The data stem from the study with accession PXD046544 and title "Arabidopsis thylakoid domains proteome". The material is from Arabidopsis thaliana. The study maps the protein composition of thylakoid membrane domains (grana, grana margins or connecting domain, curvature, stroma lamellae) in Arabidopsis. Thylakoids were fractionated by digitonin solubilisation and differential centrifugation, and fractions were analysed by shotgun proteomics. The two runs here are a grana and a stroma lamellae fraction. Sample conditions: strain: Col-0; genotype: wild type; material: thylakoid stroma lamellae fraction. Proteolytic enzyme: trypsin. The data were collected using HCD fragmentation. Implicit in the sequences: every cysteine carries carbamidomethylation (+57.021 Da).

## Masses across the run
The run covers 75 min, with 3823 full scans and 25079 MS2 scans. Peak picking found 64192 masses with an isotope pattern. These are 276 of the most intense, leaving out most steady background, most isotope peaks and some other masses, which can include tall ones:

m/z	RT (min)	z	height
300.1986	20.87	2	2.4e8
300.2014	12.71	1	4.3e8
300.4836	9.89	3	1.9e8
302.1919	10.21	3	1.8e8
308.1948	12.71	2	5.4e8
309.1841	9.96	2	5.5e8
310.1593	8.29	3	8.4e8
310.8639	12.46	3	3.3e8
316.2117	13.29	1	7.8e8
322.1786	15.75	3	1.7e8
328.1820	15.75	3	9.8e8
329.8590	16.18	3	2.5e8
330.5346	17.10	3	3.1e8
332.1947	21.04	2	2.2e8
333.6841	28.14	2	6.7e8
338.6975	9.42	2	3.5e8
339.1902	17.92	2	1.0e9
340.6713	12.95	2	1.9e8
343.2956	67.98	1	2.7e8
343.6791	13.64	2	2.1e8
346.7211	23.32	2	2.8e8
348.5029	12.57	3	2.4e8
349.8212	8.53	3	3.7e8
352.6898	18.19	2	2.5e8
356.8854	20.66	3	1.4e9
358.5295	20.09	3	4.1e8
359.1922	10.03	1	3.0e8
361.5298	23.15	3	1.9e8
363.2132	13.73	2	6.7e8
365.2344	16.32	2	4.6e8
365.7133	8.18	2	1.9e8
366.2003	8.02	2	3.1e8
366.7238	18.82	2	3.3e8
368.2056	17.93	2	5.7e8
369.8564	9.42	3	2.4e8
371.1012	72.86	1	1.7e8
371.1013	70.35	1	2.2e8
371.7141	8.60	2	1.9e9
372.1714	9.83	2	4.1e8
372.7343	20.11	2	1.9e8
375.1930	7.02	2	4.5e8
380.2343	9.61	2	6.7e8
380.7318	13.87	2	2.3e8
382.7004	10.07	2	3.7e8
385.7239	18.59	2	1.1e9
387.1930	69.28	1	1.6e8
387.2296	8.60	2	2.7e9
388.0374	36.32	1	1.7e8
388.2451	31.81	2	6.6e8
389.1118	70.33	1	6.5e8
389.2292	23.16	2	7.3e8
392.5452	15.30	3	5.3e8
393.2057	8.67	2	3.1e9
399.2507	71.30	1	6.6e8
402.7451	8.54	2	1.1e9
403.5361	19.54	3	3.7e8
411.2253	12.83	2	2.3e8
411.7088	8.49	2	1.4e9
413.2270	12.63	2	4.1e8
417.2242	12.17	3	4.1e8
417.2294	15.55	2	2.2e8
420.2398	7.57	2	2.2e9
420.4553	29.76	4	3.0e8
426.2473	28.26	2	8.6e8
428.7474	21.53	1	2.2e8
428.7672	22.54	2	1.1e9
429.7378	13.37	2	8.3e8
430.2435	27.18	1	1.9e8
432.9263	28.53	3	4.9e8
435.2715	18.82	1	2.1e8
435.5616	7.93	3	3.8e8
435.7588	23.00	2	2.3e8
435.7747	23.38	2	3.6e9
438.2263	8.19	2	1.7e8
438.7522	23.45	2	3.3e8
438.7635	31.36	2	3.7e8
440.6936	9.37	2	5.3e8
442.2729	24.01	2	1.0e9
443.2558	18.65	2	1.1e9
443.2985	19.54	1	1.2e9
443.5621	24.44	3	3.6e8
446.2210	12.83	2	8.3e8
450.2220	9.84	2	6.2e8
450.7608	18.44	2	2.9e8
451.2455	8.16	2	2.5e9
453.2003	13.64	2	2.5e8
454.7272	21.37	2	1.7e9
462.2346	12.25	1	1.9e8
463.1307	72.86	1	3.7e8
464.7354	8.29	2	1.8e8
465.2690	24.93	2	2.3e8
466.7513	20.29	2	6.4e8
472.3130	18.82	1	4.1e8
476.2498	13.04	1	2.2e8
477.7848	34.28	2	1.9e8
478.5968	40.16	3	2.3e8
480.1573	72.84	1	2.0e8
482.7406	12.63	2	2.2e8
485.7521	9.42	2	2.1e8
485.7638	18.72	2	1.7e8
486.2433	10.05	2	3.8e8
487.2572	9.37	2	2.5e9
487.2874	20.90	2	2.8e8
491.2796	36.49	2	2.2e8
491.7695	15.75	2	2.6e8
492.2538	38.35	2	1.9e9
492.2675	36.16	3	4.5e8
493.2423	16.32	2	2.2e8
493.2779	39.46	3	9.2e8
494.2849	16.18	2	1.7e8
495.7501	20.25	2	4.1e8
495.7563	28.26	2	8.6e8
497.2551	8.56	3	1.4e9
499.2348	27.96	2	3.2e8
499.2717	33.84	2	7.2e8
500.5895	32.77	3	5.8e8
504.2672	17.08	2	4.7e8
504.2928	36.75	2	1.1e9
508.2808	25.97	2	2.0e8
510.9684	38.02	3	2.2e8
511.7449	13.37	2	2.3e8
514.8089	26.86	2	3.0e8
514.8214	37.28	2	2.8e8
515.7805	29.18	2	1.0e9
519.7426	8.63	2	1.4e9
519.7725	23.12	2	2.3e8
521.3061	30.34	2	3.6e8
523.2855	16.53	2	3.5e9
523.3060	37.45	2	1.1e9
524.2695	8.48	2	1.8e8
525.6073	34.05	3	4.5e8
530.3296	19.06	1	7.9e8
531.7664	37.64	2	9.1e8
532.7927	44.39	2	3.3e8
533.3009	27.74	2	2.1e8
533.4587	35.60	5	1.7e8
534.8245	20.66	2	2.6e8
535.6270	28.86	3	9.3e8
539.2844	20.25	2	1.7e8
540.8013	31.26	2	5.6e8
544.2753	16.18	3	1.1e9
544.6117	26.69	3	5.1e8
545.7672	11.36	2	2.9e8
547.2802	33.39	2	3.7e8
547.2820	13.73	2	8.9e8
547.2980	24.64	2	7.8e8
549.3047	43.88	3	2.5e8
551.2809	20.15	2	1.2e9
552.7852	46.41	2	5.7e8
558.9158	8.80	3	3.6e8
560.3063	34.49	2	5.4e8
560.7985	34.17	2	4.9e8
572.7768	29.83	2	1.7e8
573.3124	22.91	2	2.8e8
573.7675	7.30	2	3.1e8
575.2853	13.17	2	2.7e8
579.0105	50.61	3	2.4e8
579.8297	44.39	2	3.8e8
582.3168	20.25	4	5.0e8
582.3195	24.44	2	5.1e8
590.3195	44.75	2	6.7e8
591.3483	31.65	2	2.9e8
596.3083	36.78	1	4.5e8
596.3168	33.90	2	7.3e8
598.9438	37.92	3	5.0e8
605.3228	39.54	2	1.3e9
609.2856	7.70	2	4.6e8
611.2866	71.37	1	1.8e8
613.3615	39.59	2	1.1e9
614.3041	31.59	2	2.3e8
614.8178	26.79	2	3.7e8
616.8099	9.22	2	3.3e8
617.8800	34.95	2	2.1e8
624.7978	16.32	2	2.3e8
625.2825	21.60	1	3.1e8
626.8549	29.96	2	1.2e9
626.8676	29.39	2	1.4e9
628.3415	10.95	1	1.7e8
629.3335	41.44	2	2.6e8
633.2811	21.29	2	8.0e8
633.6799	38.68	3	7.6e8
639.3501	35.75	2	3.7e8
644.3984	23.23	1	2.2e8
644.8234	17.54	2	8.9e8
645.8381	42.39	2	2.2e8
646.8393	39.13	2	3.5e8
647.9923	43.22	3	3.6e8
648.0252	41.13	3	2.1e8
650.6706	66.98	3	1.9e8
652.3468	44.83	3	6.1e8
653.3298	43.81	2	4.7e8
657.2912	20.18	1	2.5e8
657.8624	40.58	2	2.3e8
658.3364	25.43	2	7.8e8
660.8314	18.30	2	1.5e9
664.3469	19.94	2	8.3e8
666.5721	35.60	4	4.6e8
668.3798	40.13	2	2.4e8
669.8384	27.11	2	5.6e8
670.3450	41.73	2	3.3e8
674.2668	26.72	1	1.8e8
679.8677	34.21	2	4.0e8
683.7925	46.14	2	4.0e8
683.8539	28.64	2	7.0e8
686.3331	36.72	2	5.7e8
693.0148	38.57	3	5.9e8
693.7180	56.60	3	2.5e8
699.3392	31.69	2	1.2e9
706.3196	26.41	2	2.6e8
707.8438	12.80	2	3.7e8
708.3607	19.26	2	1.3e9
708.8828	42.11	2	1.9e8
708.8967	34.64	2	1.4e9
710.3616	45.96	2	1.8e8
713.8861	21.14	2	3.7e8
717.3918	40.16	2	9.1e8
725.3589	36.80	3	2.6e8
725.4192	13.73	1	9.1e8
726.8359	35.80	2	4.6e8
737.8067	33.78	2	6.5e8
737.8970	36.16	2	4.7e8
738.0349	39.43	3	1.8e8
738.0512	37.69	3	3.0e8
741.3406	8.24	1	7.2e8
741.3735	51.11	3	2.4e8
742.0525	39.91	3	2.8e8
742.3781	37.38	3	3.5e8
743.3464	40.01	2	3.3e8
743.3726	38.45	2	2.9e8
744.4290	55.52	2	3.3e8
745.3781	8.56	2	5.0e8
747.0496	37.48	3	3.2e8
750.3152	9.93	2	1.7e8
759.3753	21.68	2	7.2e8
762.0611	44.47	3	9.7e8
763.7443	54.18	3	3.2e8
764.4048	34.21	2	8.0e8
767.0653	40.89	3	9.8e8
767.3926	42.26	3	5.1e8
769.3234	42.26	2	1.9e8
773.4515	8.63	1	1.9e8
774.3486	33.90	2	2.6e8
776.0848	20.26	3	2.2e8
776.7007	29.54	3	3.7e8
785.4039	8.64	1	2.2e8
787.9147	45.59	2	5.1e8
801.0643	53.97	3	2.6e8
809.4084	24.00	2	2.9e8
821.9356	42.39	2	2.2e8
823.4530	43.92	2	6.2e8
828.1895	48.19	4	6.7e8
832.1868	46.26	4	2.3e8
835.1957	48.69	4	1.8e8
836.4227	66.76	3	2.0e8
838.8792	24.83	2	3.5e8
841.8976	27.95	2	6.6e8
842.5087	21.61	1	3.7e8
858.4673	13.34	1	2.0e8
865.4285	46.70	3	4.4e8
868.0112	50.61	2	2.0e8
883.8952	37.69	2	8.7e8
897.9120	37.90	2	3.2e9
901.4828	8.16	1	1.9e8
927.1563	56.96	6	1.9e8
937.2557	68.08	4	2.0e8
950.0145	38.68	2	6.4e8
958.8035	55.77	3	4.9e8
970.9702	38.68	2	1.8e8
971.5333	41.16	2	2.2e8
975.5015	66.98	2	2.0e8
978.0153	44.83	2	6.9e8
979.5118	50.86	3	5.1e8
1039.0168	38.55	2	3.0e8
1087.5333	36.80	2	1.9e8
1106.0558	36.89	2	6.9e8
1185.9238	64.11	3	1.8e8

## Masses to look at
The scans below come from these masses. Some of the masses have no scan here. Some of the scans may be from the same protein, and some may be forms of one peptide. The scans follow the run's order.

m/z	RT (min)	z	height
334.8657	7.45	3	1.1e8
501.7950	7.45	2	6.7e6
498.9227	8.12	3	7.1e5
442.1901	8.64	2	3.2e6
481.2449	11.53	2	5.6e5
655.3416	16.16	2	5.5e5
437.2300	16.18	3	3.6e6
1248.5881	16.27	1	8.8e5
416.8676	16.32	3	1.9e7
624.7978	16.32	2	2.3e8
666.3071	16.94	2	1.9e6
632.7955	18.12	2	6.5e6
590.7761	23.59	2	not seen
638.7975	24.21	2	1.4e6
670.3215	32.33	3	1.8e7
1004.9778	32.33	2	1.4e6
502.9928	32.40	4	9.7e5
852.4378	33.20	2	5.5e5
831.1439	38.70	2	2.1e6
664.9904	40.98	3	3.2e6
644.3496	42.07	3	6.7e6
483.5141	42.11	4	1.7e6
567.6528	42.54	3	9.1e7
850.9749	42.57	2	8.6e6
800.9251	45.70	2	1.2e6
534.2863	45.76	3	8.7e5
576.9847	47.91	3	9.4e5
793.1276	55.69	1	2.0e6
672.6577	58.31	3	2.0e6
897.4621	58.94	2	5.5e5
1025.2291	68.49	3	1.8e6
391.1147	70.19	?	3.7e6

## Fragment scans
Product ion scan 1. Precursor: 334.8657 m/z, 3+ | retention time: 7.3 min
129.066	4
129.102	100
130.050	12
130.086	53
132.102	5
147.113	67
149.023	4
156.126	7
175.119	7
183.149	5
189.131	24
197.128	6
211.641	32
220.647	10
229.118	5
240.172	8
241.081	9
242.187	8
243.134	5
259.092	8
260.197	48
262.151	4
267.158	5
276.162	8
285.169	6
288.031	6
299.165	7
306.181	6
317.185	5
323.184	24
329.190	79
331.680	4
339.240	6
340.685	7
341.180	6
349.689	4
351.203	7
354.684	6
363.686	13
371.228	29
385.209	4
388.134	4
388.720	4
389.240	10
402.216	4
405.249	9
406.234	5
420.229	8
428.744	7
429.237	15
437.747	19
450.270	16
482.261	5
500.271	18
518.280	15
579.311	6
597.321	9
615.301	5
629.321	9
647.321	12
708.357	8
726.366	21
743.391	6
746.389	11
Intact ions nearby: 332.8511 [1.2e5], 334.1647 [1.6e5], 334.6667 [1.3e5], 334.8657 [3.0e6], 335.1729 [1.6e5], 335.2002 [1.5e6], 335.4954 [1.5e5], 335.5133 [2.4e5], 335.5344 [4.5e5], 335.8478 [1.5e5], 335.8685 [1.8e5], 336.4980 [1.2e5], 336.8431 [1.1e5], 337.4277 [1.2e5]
What each peak is: 147.11 = y1 +K | 260.20 = y2 +L | 389.24 = y3 +E | 518.28 = y4 +E | 647.32 = y5 +E | 746.39 = y6 +V | 437.75 = y7^2 +K | 129.10 = b2^2 +KK | 743.39 = b6 | 428.74 = b7^2 +L | 130.09 = y1-17 | 242.19 = y2-18 | 371.23 = y3-18 | 500.27 = y4-18 | 629.32 = y5-18 | 429.24 = y7-17^2 | 240.17 = b2-17 | 339.24 = b3-17 | 597.32 = b5-17 | 299.17 = b5-17^2 | 726.37 = b6-17 | 363.69 = b6-17^2 | 420.23 = b7-17^2 | 329.19 = parent-17^3 | 229.12 = internal VE | 241.08 = internal EE-18 | 243.13 = internal EL | 259.09 = internal EE | 388.13 = internal EEE
Call: KKVEEELK 0.99
Protein: AT4g32260/F10M6_100 (PDE334, Q42139)

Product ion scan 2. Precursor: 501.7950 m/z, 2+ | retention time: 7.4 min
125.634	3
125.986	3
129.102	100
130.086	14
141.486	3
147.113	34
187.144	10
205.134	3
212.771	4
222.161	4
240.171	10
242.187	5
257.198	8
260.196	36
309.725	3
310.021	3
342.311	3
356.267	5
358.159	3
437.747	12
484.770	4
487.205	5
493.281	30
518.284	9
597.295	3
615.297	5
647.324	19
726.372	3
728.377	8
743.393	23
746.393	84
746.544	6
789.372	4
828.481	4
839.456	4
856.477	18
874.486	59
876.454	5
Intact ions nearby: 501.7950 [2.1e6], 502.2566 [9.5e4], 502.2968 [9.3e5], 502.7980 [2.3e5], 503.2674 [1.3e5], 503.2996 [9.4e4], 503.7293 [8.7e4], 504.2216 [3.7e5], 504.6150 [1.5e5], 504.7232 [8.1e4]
The same neutral mass as scan 1, in a different charge state and at about the same time. Shared peaks include scan 1's b6, y1, y2, y4, y5, y6 and y7^2.
What each peak is: 147.11 = y1 +K | 260.20 = y2 +L | 518.28 = y4 +EE | 647.32 = y5 +E | 746.39 = y6 +V | 874.49 = y7 +K | 437.75 = y7^2 | 257.20 = b2 +KK | 356.27 = b3 +V | 743.39 = b6 +EEE | 856.48 = b7 +L | 129.10 = y1-18 | 130.09 = y1-17 | 242.19 = y2-18 | 728.38 = y6-18 | 240.17 = b2-17 | 726.37 = b6-17 | 839.46 = b7-17 | 828.48 = a7 | 493.28 = parent-17^2 | 358.16 = internal VEE | 487.21 = internal VEEE
Call: KKVEEELK 0.99
Protein: AT4g32260/F10M6_100 (PDE334, Q42139)

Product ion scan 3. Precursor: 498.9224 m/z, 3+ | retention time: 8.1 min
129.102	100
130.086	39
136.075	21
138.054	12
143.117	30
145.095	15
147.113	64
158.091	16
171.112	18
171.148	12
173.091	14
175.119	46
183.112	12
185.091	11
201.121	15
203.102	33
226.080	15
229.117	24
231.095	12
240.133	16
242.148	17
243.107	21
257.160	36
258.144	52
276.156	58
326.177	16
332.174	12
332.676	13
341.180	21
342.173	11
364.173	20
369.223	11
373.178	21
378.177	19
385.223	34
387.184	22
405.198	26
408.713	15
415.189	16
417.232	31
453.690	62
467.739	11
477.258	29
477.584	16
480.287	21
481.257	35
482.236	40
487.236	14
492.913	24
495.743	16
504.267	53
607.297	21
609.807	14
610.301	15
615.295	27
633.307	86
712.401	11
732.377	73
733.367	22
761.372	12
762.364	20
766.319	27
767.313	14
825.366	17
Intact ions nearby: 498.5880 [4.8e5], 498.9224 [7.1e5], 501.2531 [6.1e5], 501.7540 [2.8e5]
What each peak is: 147.11 = y1 +K | 276.16 = y2 +E | 405.20 = y3 +E | 203.10 = y3^2 | 504.27 = y4 +V | 633.31 = y5 +E | 732.38 = y6 +V | 609.81 = b10^2 | 129.10 = y1-18 | 130.09 = y1-17 | 258.14 = y2-18 | 387.18 = y3-18 | 487.24 = y4-17 | 615.30 = y5-18 | 373.18 = b6-17^2 | 477.26 = parent-64^3 | 492.91 = parent-17^3
Call: M(ox)KKETQVEVEEK selected as M+1 0.99
Protein: AT4g32260/F10M6_100 (PDE334, Q42139)

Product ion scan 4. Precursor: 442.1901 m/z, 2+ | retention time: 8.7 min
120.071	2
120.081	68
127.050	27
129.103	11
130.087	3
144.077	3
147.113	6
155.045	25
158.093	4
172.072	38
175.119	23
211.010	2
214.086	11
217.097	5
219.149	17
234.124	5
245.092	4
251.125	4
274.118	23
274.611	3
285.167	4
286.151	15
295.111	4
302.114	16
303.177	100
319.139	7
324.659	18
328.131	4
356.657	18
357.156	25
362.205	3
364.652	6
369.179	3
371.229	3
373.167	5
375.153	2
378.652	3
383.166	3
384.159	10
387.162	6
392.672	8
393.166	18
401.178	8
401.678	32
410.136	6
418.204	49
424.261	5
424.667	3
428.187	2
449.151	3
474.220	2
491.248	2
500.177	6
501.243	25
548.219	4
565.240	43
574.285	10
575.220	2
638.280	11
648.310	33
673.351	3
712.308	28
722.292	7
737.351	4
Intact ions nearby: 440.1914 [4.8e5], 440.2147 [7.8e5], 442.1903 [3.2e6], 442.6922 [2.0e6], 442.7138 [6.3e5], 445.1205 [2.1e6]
What each peak is: 175.12 = y1 +R | 303.18 = y2 +Q | 418.20 = y3 +D | 565.24 = y4 +M(ox) | 712.31 = y5 +F | 356.66 = y5^2 | 172.07 = b2 +GN | 319.14 = b3 +F | 158.09 = y1-17 | 285.17 = y2-18 | 286.15 = y2-17 | 401.18 = y3-17 | 501.24 = y4-64 | 274.12 = y4-18^2 | 274.61 = y4-17^2 | 648.31 = y5-64 | 324.66 = y5-64^2 | 155.05 = b2-17 | 302.11 = b3-17 | 449.15 = b4-17 | 144.08 = a2 | 295.11 = internal FM(ox) | 410.14 = internal FM(ox)D | 120.08 = immonium F
Call: GNFM(ox)DQR 0.99
Protein: AT4g32260/F10M6_100 (PDE334, Q42139)

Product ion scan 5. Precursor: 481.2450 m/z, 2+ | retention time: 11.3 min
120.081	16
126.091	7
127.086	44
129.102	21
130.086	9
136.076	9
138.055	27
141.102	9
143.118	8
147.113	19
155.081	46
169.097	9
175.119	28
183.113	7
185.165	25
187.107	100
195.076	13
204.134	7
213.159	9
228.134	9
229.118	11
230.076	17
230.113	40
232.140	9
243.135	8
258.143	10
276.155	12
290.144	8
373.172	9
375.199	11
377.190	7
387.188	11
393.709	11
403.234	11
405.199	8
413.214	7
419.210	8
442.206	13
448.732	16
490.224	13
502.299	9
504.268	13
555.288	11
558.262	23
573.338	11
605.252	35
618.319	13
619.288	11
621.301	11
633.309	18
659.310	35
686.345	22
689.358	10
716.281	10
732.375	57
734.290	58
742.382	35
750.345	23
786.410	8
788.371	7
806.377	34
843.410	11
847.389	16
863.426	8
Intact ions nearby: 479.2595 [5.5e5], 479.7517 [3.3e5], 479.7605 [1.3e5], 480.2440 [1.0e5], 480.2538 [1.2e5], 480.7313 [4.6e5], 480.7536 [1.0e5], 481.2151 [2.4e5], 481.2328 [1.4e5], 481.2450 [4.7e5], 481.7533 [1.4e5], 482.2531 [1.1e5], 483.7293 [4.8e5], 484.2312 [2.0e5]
What each peak is: 147.11 = y1 +K | 276.16 = y2 +E | 405.20 = y3 +E | 504.27 = y4 +V | 633.31 = y5 +E | 732.38 = y6 +V | 230.11 = b2 +TQ | 129.10 = y1-18 | 130.09 = y1-17 | 258.14 = y2-18 | 387.19 = y3-18 | 843.41 = y7-17
Call: TQVEVEEK 0.99
Protein: AT4g32260/F10M6_100 (PDE334, Q42139)

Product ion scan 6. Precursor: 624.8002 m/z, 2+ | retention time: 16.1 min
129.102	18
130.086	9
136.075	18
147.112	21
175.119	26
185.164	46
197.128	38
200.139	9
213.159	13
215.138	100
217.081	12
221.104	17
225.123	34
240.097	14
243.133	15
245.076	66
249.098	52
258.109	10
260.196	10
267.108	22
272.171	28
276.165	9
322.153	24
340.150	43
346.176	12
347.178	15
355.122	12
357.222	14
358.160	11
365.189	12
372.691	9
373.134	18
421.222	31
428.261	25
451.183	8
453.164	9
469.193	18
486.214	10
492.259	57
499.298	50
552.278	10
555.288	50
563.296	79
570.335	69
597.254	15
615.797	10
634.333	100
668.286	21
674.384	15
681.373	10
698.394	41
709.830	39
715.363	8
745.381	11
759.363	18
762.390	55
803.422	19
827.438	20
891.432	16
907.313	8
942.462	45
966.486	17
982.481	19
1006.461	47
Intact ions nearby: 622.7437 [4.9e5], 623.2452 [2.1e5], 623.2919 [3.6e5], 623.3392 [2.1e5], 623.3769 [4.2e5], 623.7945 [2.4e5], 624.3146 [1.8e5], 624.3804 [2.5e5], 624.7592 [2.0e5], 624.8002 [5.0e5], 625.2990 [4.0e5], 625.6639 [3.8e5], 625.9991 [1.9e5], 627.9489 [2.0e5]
What each peak is: 175.12 = y1 +R | 322.15 = y2 +M(ox) | 421.22 = y3 +V | 492.26 = y4 +A | 563.30 = y5 +A | 634.33 = y6 +A | 762.39 = y7 +Q | 891.43 = y8 +E | 1006.46 = y9 +D | 243.13 = b2 +EL | 358.16 = b3 +D | 357.22 = y3-64 | 428.26 = y4-64 | 499.30 = y5-64 | 570.34 = y6-64 | 698.39 = y7-64 | 827.44 = y8-64 | 942.46 = y9-64 | 225.12 = b2-18 | 340.15 = b3-18 | 469.19 = b4-18 | 597.25 = b5-18 | 668.29 = b6-18 | 215.14 = a2 | 615.80 = parent-18^2 | 217.08 = internal DE-28 | 240.10 = internal EQ-18 | 245.08 = internal DE | 258.11 = internal EQ | 355.12 = internal DEQ-18 | 373.13 = internal DEQ
Call: ELDEQAAAVM(ox)R 0.99
Protein: AT4g32260/F10M6_100 (PDE334, Q42139)

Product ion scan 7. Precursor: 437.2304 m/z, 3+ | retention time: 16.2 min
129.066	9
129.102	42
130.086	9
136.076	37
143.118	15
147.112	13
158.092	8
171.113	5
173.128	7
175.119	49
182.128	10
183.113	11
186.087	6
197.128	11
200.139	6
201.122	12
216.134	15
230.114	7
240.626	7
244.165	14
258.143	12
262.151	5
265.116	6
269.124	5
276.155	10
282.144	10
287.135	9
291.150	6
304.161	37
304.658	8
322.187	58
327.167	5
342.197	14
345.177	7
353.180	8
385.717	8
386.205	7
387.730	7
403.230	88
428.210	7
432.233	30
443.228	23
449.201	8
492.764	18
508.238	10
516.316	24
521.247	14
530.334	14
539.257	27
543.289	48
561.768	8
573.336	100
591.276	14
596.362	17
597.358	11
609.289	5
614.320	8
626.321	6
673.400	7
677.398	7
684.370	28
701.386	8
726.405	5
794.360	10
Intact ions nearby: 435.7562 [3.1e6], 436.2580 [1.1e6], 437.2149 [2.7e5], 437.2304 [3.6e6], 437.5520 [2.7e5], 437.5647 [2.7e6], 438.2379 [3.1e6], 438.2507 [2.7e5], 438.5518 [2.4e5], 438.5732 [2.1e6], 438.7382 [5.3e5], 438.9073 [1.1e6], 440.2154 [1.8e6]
What each peak is: 175.12 = y1 +R | 304.16 = y2 +E | 403.23 = y3 +V | 516.32 = y4 +L | 573.34 = y5 +G | 216.13 = b2 +SK | 345.18 = b3 +E | 508.24 = b4 +Y | 609.29 = b5 +T | 794.36 = b7 +QG | 158.09 = y1-17 | 287.14 = y2-17 | 386.21 = y3-17 | 684.37 = y6-17 | 342.20 = y6-18^2 | 327.17 = b3-18 | 591.28 = b5-18 | 143.12 = internal GL-28 | 171.11 = internal GL | 186.09 = internal QG | 230.11 = internal TQ | 258.14 = internal KE | 265.12 = internal YT | 136.08 = immonium Y
Call: SKEYTQGLVER 0.99
Protein: hypothetical protein (AT9943_LOCUS16979, A0A7G2F1J5)

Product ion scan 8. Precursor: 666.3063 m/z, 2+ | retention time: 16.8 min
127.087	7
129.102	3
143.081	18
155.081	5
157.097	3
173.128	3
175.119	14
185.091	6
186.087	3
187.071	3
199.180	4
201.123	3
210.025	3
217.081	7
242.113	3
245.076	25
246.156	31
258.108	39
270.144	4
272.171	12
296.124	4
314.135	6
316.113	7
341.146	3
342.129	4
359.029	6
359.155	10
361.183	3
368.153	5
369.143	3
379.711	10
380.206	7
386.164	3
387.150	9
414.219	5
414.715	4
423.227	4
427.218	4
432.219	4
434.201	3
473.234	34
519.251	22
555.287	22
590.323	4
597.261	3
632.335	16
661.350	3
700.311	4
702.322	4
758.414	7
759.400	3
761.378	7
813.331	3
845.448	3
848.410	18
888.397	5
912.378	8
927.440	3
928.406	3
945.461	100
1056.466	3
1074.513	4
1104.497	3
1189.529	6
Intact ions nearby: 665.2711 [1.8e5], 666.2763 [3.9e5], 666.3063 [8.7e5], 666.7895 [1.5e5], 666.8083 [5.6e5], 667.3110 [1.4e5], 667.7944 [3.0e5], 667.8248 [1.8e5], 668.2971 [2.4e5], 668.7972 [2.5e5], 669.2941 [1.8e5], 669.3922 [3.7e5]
What each peak is: 175.12 = y1 +R | 246.16 = y2 +A | 361.18 = y3 +D | 432.22 = y4 +A | 519.25 = y5 +S | 632.34 = y6 +I | 761.38 = y7 +E | 848.41 = y8 +S | 945.46 = y9 +P | 473.23 = y9^2 | 1074.51 = y10 +E | 1189.53 = y11 +D | 143.08 = b2 +AA | 258.11 = b3 +D | 387.15 = b4 +E | 369.14 = b4-18 | 359.16 = a4 | 157.10 = internal PS-28 | 173.13 = internal IS-28 | 185.09 = internal PS | 187.07 = internal AD | 201.12 = internal IS | 217.08 = internal SE | 245.08 = internal DE | 296.12 = internal EPS-18 | 314.14 = internal EPS | 316.11 = internal ADE | 342.13 = internal DEP | 427.22 = internal PSEI
Call: AADEPSEISADAR 0.99
Protein: hypothetical protein (AT9943_LOCUS16979, A0A7G2F1J5)

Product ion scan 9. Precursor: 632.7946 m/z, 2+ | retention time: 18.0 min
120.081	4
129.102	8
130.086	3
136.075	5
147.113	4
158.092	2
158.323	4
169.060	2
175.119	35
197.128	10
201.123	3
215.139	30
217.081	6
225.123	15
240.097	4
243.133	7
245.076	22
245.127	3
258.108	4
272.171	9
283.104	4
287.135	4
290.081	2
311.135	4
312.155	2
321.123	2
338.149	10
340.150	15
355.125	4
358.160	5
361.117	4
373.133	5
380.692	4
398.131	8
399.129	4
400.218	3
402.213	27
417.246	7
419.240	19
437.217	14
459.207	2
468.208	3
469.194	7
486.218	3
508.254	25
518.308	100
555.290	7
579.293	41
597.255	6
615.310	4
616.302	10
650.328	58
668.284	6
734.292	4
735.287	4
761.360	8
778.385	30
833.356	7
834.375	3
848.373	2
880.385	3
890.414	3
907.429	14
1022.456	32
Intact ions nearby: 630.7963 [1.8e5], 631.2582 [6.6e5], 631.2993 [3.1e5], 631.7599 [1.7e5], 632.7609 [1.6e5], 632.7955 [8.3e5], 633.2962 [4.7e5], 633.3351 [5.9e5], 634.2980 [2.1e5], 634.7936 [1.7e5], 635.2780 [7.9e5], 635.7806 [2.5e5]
Relative to scan 6, the neutral mass is about 15.99 Da heavier. The peaks in common include scan 6's b2, b3 and y1. Moved by the same mass: scan 6's y2 to 338.15, y3 to 437.22, y4 to 508.25, y5 to 579.29, y6 to 650.33.
What each peak is: 175.12 = y1 +R | 338.15 = y2 +M(diox) | 437.22 = y3 +V | 508.25 = y4 +A | 579.29 = y5 +A | 650.33 = y6 +A | 778.39 = y7 +Q | 907.43 = y8 +E | 1022.46 = y9 +D | 243.13 = b2 +EL | 358.16 = b3 +D | 158.09 = y1-17 | 321.12 = y2-17 | 761.36 = y7-17 | 225.12 = b2-18 | 340.15 = b3-18 | 469.19 = b4-18 | 597.26 = b5-18 | 668.28 = b6-18 | 215.14 = a2 | 217.08 = internal DE-28 | 240.10 = internal EQ-18 | 245.08 = internal DE | 258.11 = internal EQ | 355.13 = internal DEQ-18 | 373.13 = internal DEQ | 486.22 = internal LDEQ
Call: ELDEQAAAVM(diox)R 0.90
Protein: AT4g32260/F10M6_100 (PDE334, Q42139)

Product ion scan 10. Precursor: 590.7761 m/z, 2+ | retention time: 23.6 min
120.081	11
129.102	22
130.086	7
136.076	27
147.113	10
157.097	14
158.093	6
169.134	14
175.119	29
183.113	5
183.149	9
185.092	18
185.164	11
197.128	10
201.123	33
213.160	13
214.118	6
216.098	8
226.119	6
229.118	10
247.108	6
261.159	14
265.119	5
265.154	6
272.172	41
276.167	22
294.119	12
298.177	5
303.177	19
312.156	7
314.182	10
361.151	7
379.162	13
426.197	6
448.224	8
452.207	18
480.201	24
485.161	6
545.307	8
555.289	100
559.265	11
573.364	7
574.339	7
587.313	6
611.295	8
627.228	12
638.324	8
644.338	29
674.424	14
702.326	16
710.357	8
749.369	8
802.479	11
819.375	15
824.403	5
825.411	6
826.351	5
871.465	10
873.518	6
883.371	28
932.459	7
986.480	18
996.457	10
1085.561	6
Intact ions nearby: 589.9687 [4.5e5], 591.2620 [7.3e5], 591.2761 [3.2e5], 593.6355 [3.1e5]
What each peak is: 175.12 = y1 +R | 303.18 = y2 +Q | 826.35 = y6 | 883.37 = y7 +G | 996.46 = y8 +L | 185.09 = b2 +SP | 298.18 = b3 +L | 158.09 = y1-17 | 819.38 = y7-64 | 932.46 = y8-64 | 157.10 = a2 | 120.08 = immonium F
Call: SPLGNFM(ox)DQR 0.99
Protein: AT4g32260/F10M6_100 (PDE334, Q42139)

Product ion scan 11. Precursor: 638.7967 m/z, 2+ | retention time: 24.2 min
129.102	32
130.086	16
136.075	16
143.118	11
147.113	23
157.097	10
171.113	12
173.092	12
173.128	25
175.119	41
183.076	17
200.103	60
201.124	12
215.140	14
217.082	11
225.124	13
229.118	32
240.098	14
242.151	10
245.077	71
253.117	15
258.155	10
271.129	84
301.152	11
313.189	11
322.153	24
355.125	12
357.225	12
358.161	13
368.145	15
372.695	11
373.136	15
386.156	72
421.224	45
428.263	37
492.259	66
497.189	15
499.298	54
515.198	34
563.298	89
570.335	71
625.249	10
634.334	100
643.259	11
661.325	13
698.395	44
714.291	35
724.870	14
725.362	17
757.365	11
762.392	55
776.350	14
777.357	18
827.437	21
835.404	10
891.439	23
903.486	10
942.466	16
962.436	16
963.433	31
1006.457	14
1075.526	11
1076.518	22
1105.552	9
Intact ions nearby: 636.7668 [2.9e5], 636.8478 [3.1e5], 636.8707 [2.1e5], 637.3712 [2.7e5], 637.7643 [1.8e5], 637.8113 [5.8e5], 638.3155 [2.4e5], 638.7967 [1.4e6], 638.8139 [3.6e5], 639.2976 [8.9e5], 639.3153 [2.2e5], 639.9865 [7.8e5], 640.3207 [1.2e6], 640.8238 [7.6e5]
Against scan 6, this peptide measures about 27.99 Da heavier. Shared peaks include scan 6's y2, y3, y4, y5, y6, y7, y8 and y9. Moved by the same mass: scan 6's b2 to 271.13, b3 to 386.16.
What each peak is: 175.12 = y1 +R | 322.15 = y2 +M(ox) | 421.22 = y3 +V | 492.26 = y4 +A | 563.30 = y5 +A | 634.33 = y6 +A | 762.39 = y7 +Q | 891.44 = y8 +E | 1006.46 = y9 +D | 271.13 = b2 +(fo)-EL | 386.16 = b3 +D | 515.20 = b4 +E | 643.26 = b5 +Q | 714.29 = b6 +A | 258.16 = y2-64 | 357.23 = y3-64 | 428.26 = y4-64 | 499.30 = y5-64 | 570.34 = y6-64 | 698.40 = y7-64 | 827.44 = y8-64 | 942.47 = y9-64 | 253.12 = b2-18 | 368.15 = b3-18 | 497.19 = b4-18 | 625.25 = b5-18 | 358.16 = a3 | 143.12 = internal AV-28 | 171.11 = internal AV | 200.10 = internal QA | 201.12 = internal LD-28 | 217.08 = internal DE-28 | 229.12 = internal LD | 242.15 = internal AAV | 245.08 = internal DE | 313.19 = internal AAAV | 355.13 = internal DEQ-18 | 373.14 = internal DEQ
Call: (fo)-ELDEQAAAVM(ox)R 0.65
Protein: AT4g32260/F10M6_100 (PDE334, Q42139), if the peptide is right

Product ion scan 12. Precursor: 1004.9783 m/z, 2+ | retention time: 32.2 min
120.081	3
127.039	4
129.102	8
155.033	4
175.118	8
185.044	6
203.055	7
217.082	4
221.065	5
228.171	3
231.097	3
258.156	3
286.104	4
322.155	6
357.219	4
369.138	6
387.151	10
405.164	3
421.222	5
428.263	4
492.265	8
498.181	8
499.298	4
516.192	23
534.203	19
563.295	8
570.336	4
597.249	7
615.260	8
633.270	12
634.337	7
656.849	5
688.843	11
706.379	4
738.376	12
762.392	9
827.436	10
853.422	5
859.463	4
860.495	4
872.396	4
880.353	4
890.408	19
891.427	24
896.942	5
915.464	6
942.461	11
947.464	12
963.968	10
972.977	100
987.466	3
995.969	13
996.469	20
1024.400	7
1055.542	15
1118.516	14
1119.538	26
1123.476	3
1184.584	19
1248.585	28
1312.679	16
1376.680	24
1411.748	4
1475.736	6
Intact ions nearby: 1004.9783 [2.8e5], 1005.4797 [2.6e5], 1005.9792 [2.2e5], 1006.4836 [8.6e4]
Compared with scan 6, this peptide measures about 760.36 Da heavier. Shared peaks include that scan's y1, y2, y3, y4, y5, y6, y7 and y8. Shifted by that mass: scan 6's b3 to 1118.52 (b10 here).
What each peak is: 175.12 = y1 +R | 322.16 = y2 +M(ox) | 421.22 = y3 +V | 492.27 = y4 +A | 563.30 = y5 +A | 634.34 = y6 +A | 762.39 = y7 +Q | 891.43 = y8 +E | 1119.54 = y10 +LD | 1248.59 = y11 +E | 1376.68 = y12 +K | 688.84 = y12^2 | 1475.74 = y13 +V | 738.38 = y13^2 | 853.42 = y15^2 +TE | 896.94 = y16^2 +S | 947.46 = y17^2 +T | 217.08 = b2 +DT | 405.16 = b4 +ST | 534.20 = b5 +E | 633.27 = b6 +V | 890.41 = b8 +KE | 1118.52 = b10 +LD | 258.16 = y2-64 | 428.26 = y4-64 | 499.30 = y5-64 | 570.34 = y6-64 | 827.44 = y8-64 | 942.46 = y9-64 | 1055.54 = y10-64 | 1184.58 = y11-64 | 1312.68 = y12-64 | 656.85 = y12-64^2 | 1411.75 = y13-64 | 706.38 = y13-64^2 | 915.46 = y17-64^2 | 286.10 = b3-18 | 387.15 = b4-18 | 516.19 = b5-18 | 615.26 = b6-18 | 872.40 = b8-18 | 972.98 = parent-64^2 | 995.97 = parent-18^2 | 996.47 = parent-17^2 | 228.17 = internal VK | 231.10 = internal TE
Call: DTSTEVKELDEQAAAVM(ox)R 0.99
Protein: AT4g32260/F10M6_100 (PDE334, Q42139)

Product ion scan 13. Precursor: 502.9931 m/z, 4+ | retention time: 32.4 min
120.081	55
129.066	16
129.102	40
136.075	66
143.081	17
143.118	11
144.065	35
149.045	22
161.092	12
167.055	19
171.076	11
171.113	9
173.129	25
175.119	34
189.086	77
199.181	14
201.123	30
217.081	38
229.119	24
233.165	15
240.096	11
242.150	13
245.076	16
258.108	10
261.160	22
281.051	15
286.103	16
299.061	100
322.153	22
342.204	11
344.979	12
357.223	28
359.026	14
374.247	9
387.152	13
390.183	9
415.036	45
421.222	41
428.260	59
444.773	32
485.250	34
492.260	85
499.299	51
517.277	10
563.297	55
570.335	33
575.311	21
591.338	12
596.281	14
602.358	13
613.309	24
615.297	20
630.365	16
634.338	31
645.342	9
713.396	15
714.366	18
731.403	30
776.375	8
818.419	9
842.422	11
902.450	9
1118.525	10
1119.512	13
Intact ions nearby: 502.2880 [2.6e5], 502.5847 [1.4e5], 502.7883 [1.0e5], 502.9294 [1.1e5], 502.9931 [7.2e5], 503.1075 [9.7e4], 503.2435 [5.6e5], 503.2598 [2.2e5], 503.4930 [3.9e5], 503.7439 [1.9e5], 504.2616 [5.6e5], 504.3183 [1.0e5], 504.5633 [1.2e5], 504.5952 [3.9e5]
Same neutral mass as scan 12, at another charge and at about the same time. The peaks in common include scan 12's b2, b10, y1, y2, y3, y4, y5 and y6.
What each peak is: 175.12 = y1 +R | 322.15 = y2 +M(ox) | 421.22 = y3 +V | 492.26 = y4 +A | 563.30 = y5 +A | 634.34 = y6 +A | 217.08 = b2 +DT | 1118.53 = b10 | 357.22 = y3-64 | 428.26 = y4-64 | 499.30 = y5-64 | 570.34 = y6-64 | 286.10 = b3-18 | 387.15 = b4-18 | 189.09 = a2 | 242.15 = internal AAV
Call: DTSTEVKELDEQAAAVM(ox)R 0.90
Protein: AT4g32260/F10M6_100 (PDE334, Q42139)

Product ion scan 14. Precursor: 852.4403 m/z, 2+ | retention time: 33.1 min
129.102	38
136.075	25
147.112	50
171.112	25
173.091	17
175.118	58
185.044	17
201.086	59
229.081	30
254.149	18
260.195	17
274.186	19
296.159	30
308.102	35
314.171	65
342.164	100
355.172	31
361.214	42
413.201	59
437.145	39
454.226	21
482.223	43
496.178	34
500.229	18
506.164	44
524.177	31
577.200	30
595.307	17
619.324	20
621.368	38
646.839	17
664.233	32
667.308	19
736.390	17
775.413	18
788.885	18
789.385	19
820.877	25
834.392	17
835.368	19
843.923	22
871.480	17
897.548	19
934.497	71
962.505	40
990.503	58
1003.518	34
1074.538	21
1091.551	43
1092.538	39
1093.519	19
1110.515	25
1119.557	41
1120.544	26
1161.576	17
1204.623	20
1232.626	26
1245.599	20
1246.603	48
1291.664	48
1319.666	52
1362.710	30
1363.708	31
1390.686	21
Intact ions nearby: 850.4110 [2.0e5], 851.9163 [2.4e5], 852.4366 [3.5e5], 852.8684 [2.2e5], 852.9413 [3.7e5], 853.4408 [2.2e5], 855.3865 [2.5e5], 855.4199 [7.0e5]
What each peak is: 147.11 = y1 +K | 260.20 = y2 +I | 619.32 = y5 +EET | 962.51 = y8 +SQK | 1091.55 = y9 +E | 1204.62 = y10 +L | 1291.66 = y11 +S | 1362.71 = y12 +A | 229.08 = b2 +(fo)-EA | 342.16 = b3 +L | 413.20 = b4 +A | 500.23 = b5 +S | 129.10 = y1-18 | 1074.54 = y9-17 | 482.22 = b5-18 | 595.31 = b6-18 | 201.09 = a2 | 314.17 = a3 | 843.92 = parent-17^2 | 1363.71 = y12 iso1
Call: (fo)-EALASLESQKEETIK 0.55; alternatively EALASLESQK(fo)EETIK 0.15; alternatively EALAS(fo)LESQKEETIK 0.10
Protein: AT4g32260/F10M6_100 (PDE334, Q42139), if the peptide is right

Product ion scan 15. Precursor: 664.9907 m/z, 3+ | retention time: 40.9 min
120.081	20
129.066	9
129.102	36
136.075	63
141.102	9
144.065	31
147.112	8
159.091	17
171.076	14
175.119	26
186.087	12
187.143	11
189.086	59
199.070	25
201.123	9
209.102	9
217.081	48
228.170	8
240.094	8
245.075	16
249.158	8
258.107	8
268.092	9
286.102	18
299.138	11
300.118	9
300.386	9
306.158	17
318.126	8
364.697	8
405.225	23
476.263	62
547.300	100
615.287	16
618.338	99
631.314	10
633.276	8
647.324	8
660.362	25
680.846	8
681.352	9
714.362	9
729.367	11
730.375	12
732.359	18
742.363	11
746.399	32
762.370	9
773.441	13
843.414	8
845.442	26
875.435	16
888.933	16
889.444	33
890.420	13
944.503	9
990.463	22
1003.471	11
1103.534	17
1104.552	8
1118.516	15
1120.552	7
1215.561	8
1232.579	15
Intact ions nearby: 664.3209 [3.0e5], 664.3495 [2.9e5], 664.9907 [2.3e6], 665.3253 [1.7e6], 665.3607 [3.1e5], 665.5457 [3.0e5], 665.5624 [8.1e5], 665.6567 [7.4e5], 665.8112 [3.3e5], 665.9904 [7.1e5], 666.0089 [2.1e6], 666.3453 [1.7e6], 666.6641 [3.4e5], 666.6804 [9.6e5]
Compared with scan 12, the neutral mass is about 15.99 Da lighter. Shared peaks include scan 12's b2, b6, b8, b10 and y1. Moved by the same mass: scan 12's y2 to 306.16, y3 to 405.23, y4 to 476.26, y5 to 547.30, y6 to 618.34.
What each peak is: 175.12 = y1 +R | 306.16 = y2 +M | 405.23 = y3 +V | 476.26 = y4 +A | 547.30 = y5 +A | 618.34 = y6 +A | 746.40 = y7 +Q | 875.44 = y8 +E | 990.46 = y9 +D | 1103.53 = y10 +L | 1232.58 = y11 +E | 680.85 = y12^2 +K | 730.38 = y13^2 +V | 888.93 = y16^2 +STE | 217.08 = b2 +DT | 633.28 = b6 | 890.42 = b8 +KE | 1118.52 = b10 +LD | 729.37 = y7-17 | 1215.56 = y11-17 | 199.07 = b2-18 | 286.10 = b3-18 | 615.29 = b11-18^2 | 189.09 = a2 | 228.17 = internal VK | 240.09 = internal EQ-18 | 245.08 = internal DE | 258.11 = internal EQ | 300.12 = internal STE-18 | 318.13 = internal STE | 681.35 = y12^2 iso1
Call: DTSTEVKELDEQAAAVMR 0.99
Protein: AT4g32260/F10M6_100 (PDE334, Q42139)

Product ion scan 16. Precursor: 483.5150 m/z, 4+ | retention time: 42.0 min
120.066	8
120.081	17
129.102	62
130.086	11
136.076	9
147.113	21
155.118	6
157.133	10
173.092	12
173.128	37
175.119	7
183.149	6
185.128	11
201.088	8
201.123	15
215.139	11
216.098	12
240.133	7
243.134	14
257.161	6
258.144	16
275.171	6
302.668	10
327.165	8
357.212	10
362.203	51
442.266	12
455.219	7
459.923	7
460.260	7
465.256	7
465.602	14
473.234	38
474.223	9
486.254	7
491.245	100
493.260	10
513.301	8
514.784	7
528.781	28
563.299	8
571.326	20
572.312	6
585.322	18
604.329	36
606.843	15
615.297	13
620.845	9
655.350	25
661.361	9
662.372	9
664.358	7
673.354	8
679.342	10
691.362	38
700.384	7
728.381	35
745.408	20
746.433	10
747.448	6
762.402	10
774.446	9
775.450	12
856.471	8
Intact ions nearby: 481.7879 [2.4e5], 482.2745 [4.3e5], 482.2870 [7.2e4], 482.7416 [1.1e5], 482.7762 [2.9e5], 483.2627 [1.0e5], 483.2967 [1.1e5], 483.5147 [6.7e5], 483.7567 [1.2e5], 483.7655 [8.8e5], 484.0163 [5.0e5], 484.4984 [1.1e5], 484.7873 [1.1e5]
What each peak is: 147.11 = y1 +K | 275.17 = y2 +Q | 362.20 = y3 +S | 491.25 = y4 +E | 604.33 = y5 +L | 302.67 = y5^2 | 691.36 = y6 +S | 762.40 = y7 +A | 357.21 = b3 +KVE | 486.25 = b4 +E | 615.30 = b5 +E | 728.38 = b6 +L | 856.47 = b7 +K | 493.26 = b8^2 +E | 528.78 = b9^2 +A | 585.32 = b10^2 +L | 620.85 = b11^2 +A | 664.36 = b12^2 +S | 129.10 = y1-18 | 130.09 = y1-17 | 257.16 = y2-18 | 258.14 = y2-17 | 173.09 = y3-17^2 | 473.23 = y4-18 | 474.22 = y4-17 | 673.35 = y6-18 | 655.35 = b12-18^2 | 700.38 = a6 | 157.13 = internal AL-28 | 173.13 = internal SL-28 | 185.13 = internal AL | 201.09 = internal EA | 201.12 = internal SL | 215.14 = internal EL-28 | 216.10 = internal SQ | 243.13 = internal EL | 442.27 = internal LKEA
Call: KVEEELKEALASLESQK 0.99
Protein: AT4g32260/F10M6_100 (PDE334, Q42139)

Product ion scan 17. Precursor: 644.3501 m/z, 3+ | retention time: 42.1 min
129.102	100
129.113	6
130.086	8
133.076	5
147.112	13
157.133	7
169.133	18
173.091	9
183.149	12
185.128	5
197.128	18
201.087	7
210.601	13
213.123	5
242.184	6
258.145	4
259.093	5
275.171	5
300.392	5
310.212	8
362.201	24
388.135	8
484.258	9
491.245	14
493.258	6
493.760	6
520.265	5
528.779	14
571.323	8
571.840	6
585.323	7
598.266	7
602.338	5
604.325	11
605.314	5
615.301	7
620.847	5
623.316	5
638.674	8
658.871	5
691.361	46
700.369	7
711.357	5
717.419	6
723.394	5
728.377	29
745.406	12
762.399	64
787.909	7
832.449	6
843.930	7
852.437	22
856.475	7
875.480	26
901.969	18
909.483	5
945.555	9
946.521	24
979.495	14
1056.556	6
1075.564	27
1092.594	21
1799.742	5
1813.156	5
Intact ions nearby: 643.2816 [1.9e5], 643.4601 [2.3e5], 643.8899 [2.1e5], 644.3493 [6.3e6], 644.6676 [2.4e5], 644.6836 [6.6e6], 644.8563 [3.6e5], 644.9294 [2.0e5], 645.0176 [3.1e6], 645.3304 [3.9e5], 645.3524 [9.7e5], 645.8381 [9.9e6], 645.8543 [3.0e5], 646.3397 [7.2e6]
The same neutral mass as scan 16, at another charge and at about the same time. Recurring here: that scan's b11^2, y1, y2, y3, y4, y5, y6 and y7.
What each peak is: 147.11 = y1 +K | 275.17 = y2 +Q | 362.20 = y3 +S | 491.25 = y4 +E | 604.33 = y5 +L | 691.36 = y6 +S | 762.40 = y7 +A | 875.48 = y8 +L | 946.52 = y9 +A | 1075.56 = y10 +E | 602.34 = y11^2 +K | 658.87 = y12^2 +L | 723.39 = y13^2 +E | 787.91 = y14^2 +E | 852.44 = y15^2 +E | 901.97 = y16^2 +V | 615.30 = b5 | 728.38 = b6 +L | 856.48 = b7 +K | 493.26 = b8^2 +E | 1056.56 = b9 +A | 528.78 = b9^2 | 585.32 = b10^2 +L | 620.85 = b11^2 +A | 129.10 = y1-18 | 130.09 = y1-17 | 258.15 = y2-17 | 173.09 = y3-17^2 | 843.93 = y15-17^2 | 598.27 = b5-17 | 711.36 = b6-17 | 484.26 = b8-18^2 | 520.27 = b9-17^2 | 638.67 = parent-17^3 | 157.13 = internal AL-28 | 185.13 = internal AL | 201.09 = internal EA | 242.18 = internal LK | 259.09 = internal EE | 388.14 = internal EEE | 493.76 = b8^2 iso1
Call: KVEEELKEALASLESQK 0.99
Protein: AT4g32260/F10M6_100 (PDE334, Q42139)

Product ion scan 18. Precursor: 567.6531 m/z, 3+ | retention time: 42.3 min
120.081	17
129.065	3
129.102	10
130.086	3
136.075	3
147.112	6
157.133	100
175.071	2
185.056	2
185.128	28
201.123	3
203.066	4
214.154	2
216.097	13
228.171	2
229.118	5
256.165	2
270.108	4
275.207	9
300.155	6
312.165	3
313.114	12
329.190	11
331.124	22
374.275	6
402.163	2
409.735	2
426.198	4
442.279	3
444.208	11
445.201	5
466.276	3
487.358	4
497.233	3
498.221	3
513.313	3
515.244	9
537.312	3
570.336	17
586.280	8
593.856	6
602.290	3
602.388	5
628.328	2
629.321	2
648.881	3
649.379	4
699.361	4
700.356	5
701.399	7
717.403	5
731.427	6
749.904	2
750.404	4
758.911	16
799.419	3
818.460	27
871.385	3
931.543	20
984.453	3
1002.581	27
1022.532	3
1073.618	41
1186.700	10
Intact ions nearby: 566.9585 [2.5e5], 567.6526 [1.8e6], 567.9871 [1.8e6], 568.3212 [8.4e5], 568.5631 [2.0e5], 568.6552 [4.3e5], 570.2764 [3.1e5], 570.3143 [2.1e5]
What each peak is: 147.11 = y1 +K | 275.21 = y2 +K | 374.28 = y3 +V | 487.36 = y4 +I | 602.39 = y5 +D | 731.43 = y6 +E | 818.46 = y7 +S | 409.74 = y7^2 | 931.54 = y8 +L | 466.28 = y8^2 | 1002.58 = y9 +A | 1073.62 = y10 +A | 537.31 = y10^2 | 1186.70 = y11 +I | 593.86 = y11^2 | 701.40 = y13^2 +SQ | 758.91 = y14^2 +D | 185.13 = b2 +AL | 300.16 = b3 +D | 515.24 = b5 +SQ | 628.33 = b6 +I | 699.36 = b7 +A | 129.10 = y1-18 | 130.09 = y1-17 | 648.88 = y12-18^2 | 749.90 = y14-18^2 | 750.40 = y14-17^2 | 497.23 = b5-18 | 498.22 = b5-17 | 157.13 = a2 | 175.07 = internal DS-28 | 185.06 = internal DS-18 | 201.12 = internal LS | 203.07 = internal DS | 216.10 = internal SQ | 228.17 = internal VK | 229.12 = internal LD | 256.17 = internal IAA | 313.11 = internal DSQ-18 | 331.12 = internal DSQ | 444.21 = internal LDSQ | 649.38 = y12-18^2 iso1
Call: ALDSQIAALSEDIVKK 0.99
Protein: AT4g32260/F10M6_100 (PDE334, Q42139)

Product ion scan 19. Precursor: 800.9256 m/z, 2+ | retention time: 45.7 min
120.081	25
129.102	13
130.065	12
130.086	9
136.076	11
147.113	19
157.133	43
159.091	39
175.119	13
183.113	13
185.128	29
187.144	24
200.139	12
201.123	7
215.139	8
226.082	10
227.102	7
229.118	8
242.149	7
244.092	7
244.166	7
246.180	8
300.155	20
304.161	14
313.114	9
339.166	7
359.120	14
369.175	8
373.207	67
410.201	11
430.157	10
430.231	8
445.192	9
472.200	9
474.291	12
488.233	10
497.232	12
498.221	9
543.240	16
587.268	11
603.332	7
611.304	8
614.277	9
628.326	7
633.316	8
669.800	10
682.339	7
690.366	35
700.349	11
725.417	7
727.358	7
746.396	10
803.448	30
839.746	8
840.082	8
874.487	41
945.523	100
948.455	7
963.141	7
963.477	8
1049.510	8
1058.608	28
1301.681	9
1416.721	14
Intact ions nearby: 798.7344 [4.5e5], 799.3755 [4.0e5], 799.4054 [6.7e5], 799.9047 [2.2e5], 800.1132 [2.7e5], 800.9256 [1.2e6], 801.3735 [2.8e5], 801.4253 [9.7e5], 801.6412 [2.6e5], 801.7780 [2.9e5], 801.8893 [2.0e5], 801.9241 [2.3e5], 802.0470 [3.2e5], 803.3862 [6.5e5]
Against scan 18, this peptide measures about 100.10 Da lighter. Shared peaks include that scan's b2, b3 and y1.
What each peak is: 147.11 = y1 +K | 246.18 = y2 +V | 474.29 = y4 +DI | 603.33 = y5 +E | 690.37 = y6 +S | 803.45 = y7 +L | 874.49 = y8 +A | 945.52 = y9 +A | 1058.61 = y10 +I | 1416.72 = y13 +DS(fo)Q | 185.13 = b2 +AL | 300.16 = b3 +D | 543.24 = b5 +S(fo)Q | 727.36 = b7 +IA | 129.10 = y1-18 | 130.09 = y1-17 | 700.35 = y13-17^2 | 157.13 = a2 | 183.11 = internal LS-18 | 201.12 = internal LS | 226.08 = internal S(fo)Q-18 | 229.12 = internal LD | 242.15 = internal QI | 244.09 = internal S(fo)Q | 359.12 = internal DS(fo)Q | 445.19 = internal LSED | 472.20 = internal LDS(fo)Q
Call: ALDS(fo)QIAALSEDIVK 0.70
Protein: AT4g32260/F10M6_100 (PDE334, Q42139), if the peptide is right

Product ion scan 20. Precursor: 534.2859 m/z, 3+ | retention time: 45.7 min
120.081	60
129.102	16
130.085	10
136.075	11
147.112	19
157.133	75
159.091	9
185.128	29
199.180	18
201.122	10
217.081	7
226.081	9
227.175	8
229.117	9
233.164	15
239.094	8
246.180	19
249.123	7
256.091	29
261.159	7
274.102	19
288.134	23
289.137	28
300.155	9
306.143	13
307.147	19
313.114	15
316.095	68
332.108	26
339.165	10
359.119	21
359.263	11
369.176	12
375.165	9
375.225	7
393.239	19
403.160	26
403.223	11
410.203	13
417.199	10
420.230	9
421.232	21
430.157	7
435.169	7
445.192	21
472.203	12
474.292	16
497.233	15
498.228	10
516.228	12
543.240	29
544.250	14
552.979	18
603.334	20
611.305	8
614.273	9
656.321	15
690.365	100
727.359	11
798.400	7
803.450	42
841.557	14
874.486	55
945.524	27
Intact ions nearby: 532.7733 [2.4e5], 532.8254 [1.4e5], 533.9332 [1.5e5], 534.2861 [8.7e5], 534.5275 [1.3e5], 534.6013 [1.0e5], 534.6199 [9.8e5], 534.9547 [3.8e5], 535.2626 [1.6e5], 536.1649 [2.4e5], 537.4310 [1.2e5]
Relative to scan 18, the neutral mass is about 100.10 Da lighter. Shared peaks include scan 18's b2, b3 and y1.
What each peak is: 147.11 = y1 +K | 246.18 = y2 +V | 359.26 = y3 +I | 474.29 = y4 +D | 603.33 = y5 +E | 690.37 = y6 +S | 803.45 = y7 +L | 874.49 = y8 +A | 945.52 = y9 +A | 185.13 = b2 +AL | 300.16 = b3 +D | 543.24 = b5 +S(fo)Q | 656.32 = b6 +I | 727.36 = b7 +A | 798.40 = b8 +A | 129.10 = y1-18 | 130.09 = y1-17 | 157.13 = a2 | 332.11 = internal SED | 359.12 = internal DS(fo)Q | 445.19 = internal LSED | 472.20 = internal LDS(fo)Q
Call: ALDS(fo)QIAALSEDIVK 0.70
Protein: AT4g32260/F10M6_100 (PDE334, Q42139), if the peptide is right

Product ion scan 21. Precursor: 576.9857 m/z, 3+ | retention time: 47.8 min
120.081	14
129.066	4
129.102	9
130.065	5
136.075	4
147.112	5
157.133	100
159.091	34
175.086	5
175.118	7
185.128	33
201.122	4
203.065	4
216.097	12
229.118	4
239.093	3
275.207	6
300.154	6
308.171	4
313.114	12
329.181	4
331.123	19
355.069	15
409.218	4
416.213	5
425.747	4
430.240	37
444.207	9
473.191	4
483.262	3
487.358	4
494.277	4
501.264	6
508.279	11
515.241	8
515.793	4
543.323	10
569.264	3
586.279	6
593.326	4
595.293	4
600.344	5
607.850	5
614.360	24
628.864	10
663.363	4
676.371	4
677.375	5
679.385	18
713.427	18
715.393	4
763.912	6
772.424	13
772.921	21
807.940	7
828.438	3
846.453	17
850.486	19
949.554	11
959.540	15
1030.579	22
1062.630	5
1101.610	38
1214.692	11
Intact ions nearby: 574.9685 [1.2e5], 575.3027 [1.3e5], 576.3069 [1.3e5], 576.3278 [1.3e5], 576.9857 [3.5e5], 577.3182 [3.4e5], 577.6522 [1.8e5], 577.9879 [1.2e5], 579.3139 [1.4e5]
Relative to scan 18, the neutral mass is about 28.00 Da heavier. Recurring here: scan 18's b2, b3, b5, y1, y2 and y4. Shifted by that mass: that scan's y7 to 846.45, y8 to 959.54, y9 to 1030.58, y10 to 1101.61, y11 to 1214.69.
What each peak is: 147.11 = y1 +K | 275.21 = y2 +K | 487.36 = y4 +IV | 846.45 = y7 +S(fo)ED | 959.54 = y8 +L | 1030.58 = y9 +A | 515.79 = y9^2 | 1101.61 = y10 +A | 1214.69 = y11 +I | 607.85 = y11^2 | 715.39 = y13^2 +SQ | 185.13 = b2 +AL | 300.15 = b3 +D | 515.24 = b5 +SQ | 129.10 = y1-18 | 828.44 = y7-18 | 663.36 = y12-17^2 | 157.13 = a2 | 201.12 = internal LD-28 | 203.07 = internal DS | 216.10 = internal SQ | 229.12 = internal LD | 313.11 = internal DSQ-18 | 329.18 = internal SQI | 331.12 = internal DSQ | 444.21 = internal LDSQ
Call: ALDSQIAALS(fo)EDIVKK 0.85
Protein: AT4g32260/F10M6_100 (PDE334, Q42139)

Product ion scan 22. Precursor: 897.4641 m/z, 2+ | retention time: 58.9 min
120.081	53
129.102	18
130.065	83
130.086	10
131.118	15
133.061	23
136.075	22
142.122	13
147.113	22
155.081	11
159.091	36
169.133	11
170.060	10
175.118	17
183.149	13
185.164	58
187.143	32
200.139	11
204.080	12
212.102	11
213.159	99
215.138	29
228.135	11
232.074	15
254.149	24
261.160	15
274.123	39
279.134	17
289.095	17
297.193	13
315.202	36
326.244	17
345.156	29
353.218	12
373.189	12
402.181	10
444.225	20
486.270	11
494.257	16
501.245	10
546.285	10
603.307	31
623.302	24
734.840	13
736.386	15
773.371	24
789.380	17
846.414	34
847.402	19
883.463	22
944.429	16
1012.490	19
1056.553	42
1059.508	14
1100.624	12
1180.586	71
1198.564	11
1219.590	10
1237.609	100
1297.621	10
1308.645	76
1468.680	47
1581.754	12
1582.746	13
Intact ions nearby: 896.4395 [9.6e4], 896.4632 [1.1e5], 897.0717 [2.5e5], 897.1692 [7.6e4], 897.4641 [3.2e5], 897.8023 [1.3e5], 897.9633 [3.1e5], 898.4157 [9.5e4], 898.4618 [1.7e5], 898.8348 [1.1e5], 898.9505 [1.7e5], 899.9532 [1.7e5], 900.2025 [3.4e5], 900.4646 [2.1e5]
What each peak is: 147.11 = y1 +K | 494.26 = y4 +EAF | 623.30 = y5 +E | 736.39 = y6 +I | 883.46 = y7 +F | 1012.49 = y8 +E | 1180.59 = y10 +PA | 1237.61 = y11 +G | 1308.65 = y12 +A | 1468.68 = y13 +C | 734.84 = y13^2 | 1581.75 = y14 +I | 213.16 = b2 +LV | 326.24 = b3 +I | 486.27 = b4 +C | 129.10 = y1-18 | 130.09 = y1-17 | 1219.59 = y11-18 | 185.16 = a2 | 155.08 = internal GP | 204.08 = internal CA-28 | 232.07 = internal CA | 261.16 = internal FI | 274.12 = internal IC | 289.10 = internal CAG | 345.16 = internal ICA | 373.19 = internal VIC | 402.18 = internal ICAG | 444.23 = internal VICA | 120.08 = immonium F | 1582.75 = y14 iso1
Call: LVICAGPAEFIEEAFK 0.99
Protein: hypothetical protein (AT9943_LOCUS16979, A0A7G2F1J5)

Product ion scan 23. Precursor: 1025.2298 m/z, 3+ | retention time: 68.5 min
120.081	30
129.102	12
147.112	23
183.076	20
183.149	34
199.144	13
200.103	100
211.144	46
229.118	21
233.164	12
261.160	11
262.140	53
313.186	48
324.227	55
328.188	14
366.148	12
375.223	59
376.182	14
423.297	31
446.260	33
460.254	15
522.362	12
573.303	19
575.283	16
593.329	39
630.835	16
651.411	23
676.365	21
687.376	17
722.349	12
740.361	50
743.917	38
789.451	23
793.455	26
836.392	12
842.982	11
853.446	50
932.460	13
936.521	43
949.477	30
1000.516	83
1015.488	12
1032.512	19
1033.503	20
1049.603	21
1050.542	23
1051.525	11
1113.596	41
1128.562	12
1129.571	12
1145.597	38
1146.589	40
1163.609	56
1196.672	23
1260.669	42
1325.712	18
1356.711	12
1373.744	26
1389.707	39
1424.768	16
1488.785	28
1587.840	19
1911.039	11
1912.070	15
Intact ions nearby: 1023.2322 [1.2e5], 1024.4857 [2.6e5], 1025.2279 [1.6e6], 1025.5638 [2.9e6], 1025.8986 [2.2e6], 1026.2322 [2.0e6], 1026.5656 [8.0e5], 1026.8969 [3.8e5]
What each peak is: 147.11 = y1 +K | 262.14 = y2 +D | 375.22 = y3 +L | 446.26 = y4 +A | 593.33 = y5 +F | 740.36 = y6 +M(ox) | 853.45 = y7 +L | 1000.52 = y8 +F | 1113.60 = y9 +L | 630.84 = y10^2 +F | 1389.71 = y11 +E | 1488.79 = y12 +V | 1587.84 = y13 +V | 200.10 = b2 +AQ | 313.19 = b3 +L | 460.25 = b4 +F | 575.28 = b5 +D | 722.35 = b6 +F | 836.39 = b7 +N | 949.48 = b8 +L | 1163.61 = b10 +TL | 1260.67 = b11 +P | 1373.74 = b12 +I | 129.10 = y1-18 | 676.37 = y6-64 | 789.45 = y7-64 | 936.52 = y8-64 | 1049.60 = y9-64 | 1196.67 = y10-64 | 1325.71 = y11-64 | 183.08 = b2-17 | 932.46 = b8-17 | 1032.51 = b9-18 | 1033.50 = b9-17 | 1145.60 = b10-18 | 1146.59 = b10-17 | 1356.71 = b12-17 | 183.15 = internal LP-28 | 199.14 = internal VV | 211.14 = internal LP | 229.12 = internal VE | 233.16 = internal LF-28 | 261.16 = internal LF | 324.23 = internal LPI | 328.19 = internal VVE | 366.15 = internal M(ox)FA | 423.30 = internal PIIV | 522.36 = internal PIIVV | 651.41 = internal PIIVVE | 120.08 = immonium F
Call: AQLFDFNLTLPIIVVEFLFLM(ox)FALDK 0.99
Protein: AT4g32260/F10M6_100 (PDE334, Q42139)

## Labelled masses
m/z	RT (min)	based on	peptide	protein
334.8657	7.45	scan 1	KKVEEELK	PDE334
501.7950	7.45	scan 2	KKVEEELK	PDE334
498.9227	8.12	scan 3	M(ox)KKETQVEVEEK selected as M+1	PDE334
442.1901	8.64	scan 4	GNFM(ox)DQR	PDE334
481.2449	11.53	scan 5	TQVEVEEK	PDE334
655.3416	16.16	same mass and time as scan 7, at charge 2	SKEYTQGLVER	hypothetical protein (A0A7G2F1J5)
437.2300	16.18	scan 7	SKEYTQGLVER	hypothetical protein (A0A7G2F1J5)
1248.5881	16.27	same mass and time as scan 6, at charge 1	ELDEQAAAVM(ox)R	PDE334
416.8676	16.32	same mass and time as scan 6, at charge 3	ELDEQAAAVM(ox)R	PDE334
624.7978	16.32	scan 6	ELDEQAAAVM(ox)R	PDE334
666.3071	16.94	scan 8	AADEPSEISADAR	hypothetical protein (A0A7G2F1J5)
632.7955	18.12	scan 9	ELDEQAAAVM(diox)R	PDE334
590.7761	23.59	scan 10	SPLGNFM(ox)DQR	PDE334
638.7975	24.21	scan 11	(fo)-ELDEQAAAVM(ox)R (uncertain)	PDE334, if the peptide is right
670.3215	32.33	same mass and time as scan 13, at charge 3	DTSTEVKELDEQAAAVM(ox)R	PDE334
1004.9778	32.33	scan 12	DTSTEVKELDEQAAAVM(ox)R	PDE334
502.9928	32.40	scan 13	DTSTEVKELDEQAAAVM(ox)R	PDE334
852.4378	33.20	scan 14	(fo)-EALASLESQKEETIK (uncertain)	PDE334, if the peptide is right
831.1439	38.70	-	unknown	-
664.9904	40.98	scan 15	DTSTEVKELDEQAAAVMR	PDE334
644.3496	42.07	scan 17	KVEEELKEALASLESQK	PDE334
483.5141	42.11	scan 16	KVEEELKEALASLESQK	PDE334
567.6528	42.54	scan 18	ALDSQIAALSEDIVKK	PDE334
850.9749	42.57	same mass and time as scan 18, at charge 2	ALDSQIAALSEDIVKK	PDE334
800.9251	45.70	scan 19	ALDS(fo)QIAALSEDIVK (uncertain)	PDE334, if the peptide is right
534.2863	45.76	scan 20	ALDS(fo)QIAALSEDIVK (uncertain)	PDE334, if the peptide is right
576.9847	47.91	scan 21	ALDSQIAALS(fo)EDIVKK	PDE334
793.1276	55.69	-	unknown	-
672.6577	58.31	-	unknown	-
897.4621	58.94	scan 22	LVICAGPAEFIEEAFK	hypothetical protein (A0A7G2F1J5)
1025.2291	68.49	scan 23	AQLFDFNLTLPIIVVEFLFLM(ox)FALDK	PDE334
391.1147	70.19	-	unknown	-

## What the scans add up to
- Scans 1, 2, 3, 4, 5, 6, 9, 10, 12, 13, 15, 16, 17, 18, 21 and 23: 10 peptides of AT4g32260/F10M6_100 (PDE334, Q42139). These scans cover residues 79-104, 108-117, 130-147, 160-171, 177-194 and 200-215 of its 219 residues. Scans 11, 14, 19 and 20 may belong here too.
- Scans 7, 8 and 22: 3 peptides of hypothetical protein (AT9943_LOCUS16979, A0A7G2F1J5). These scans cover residues 246-258, 372-387 and 389-399 of its 509 residues.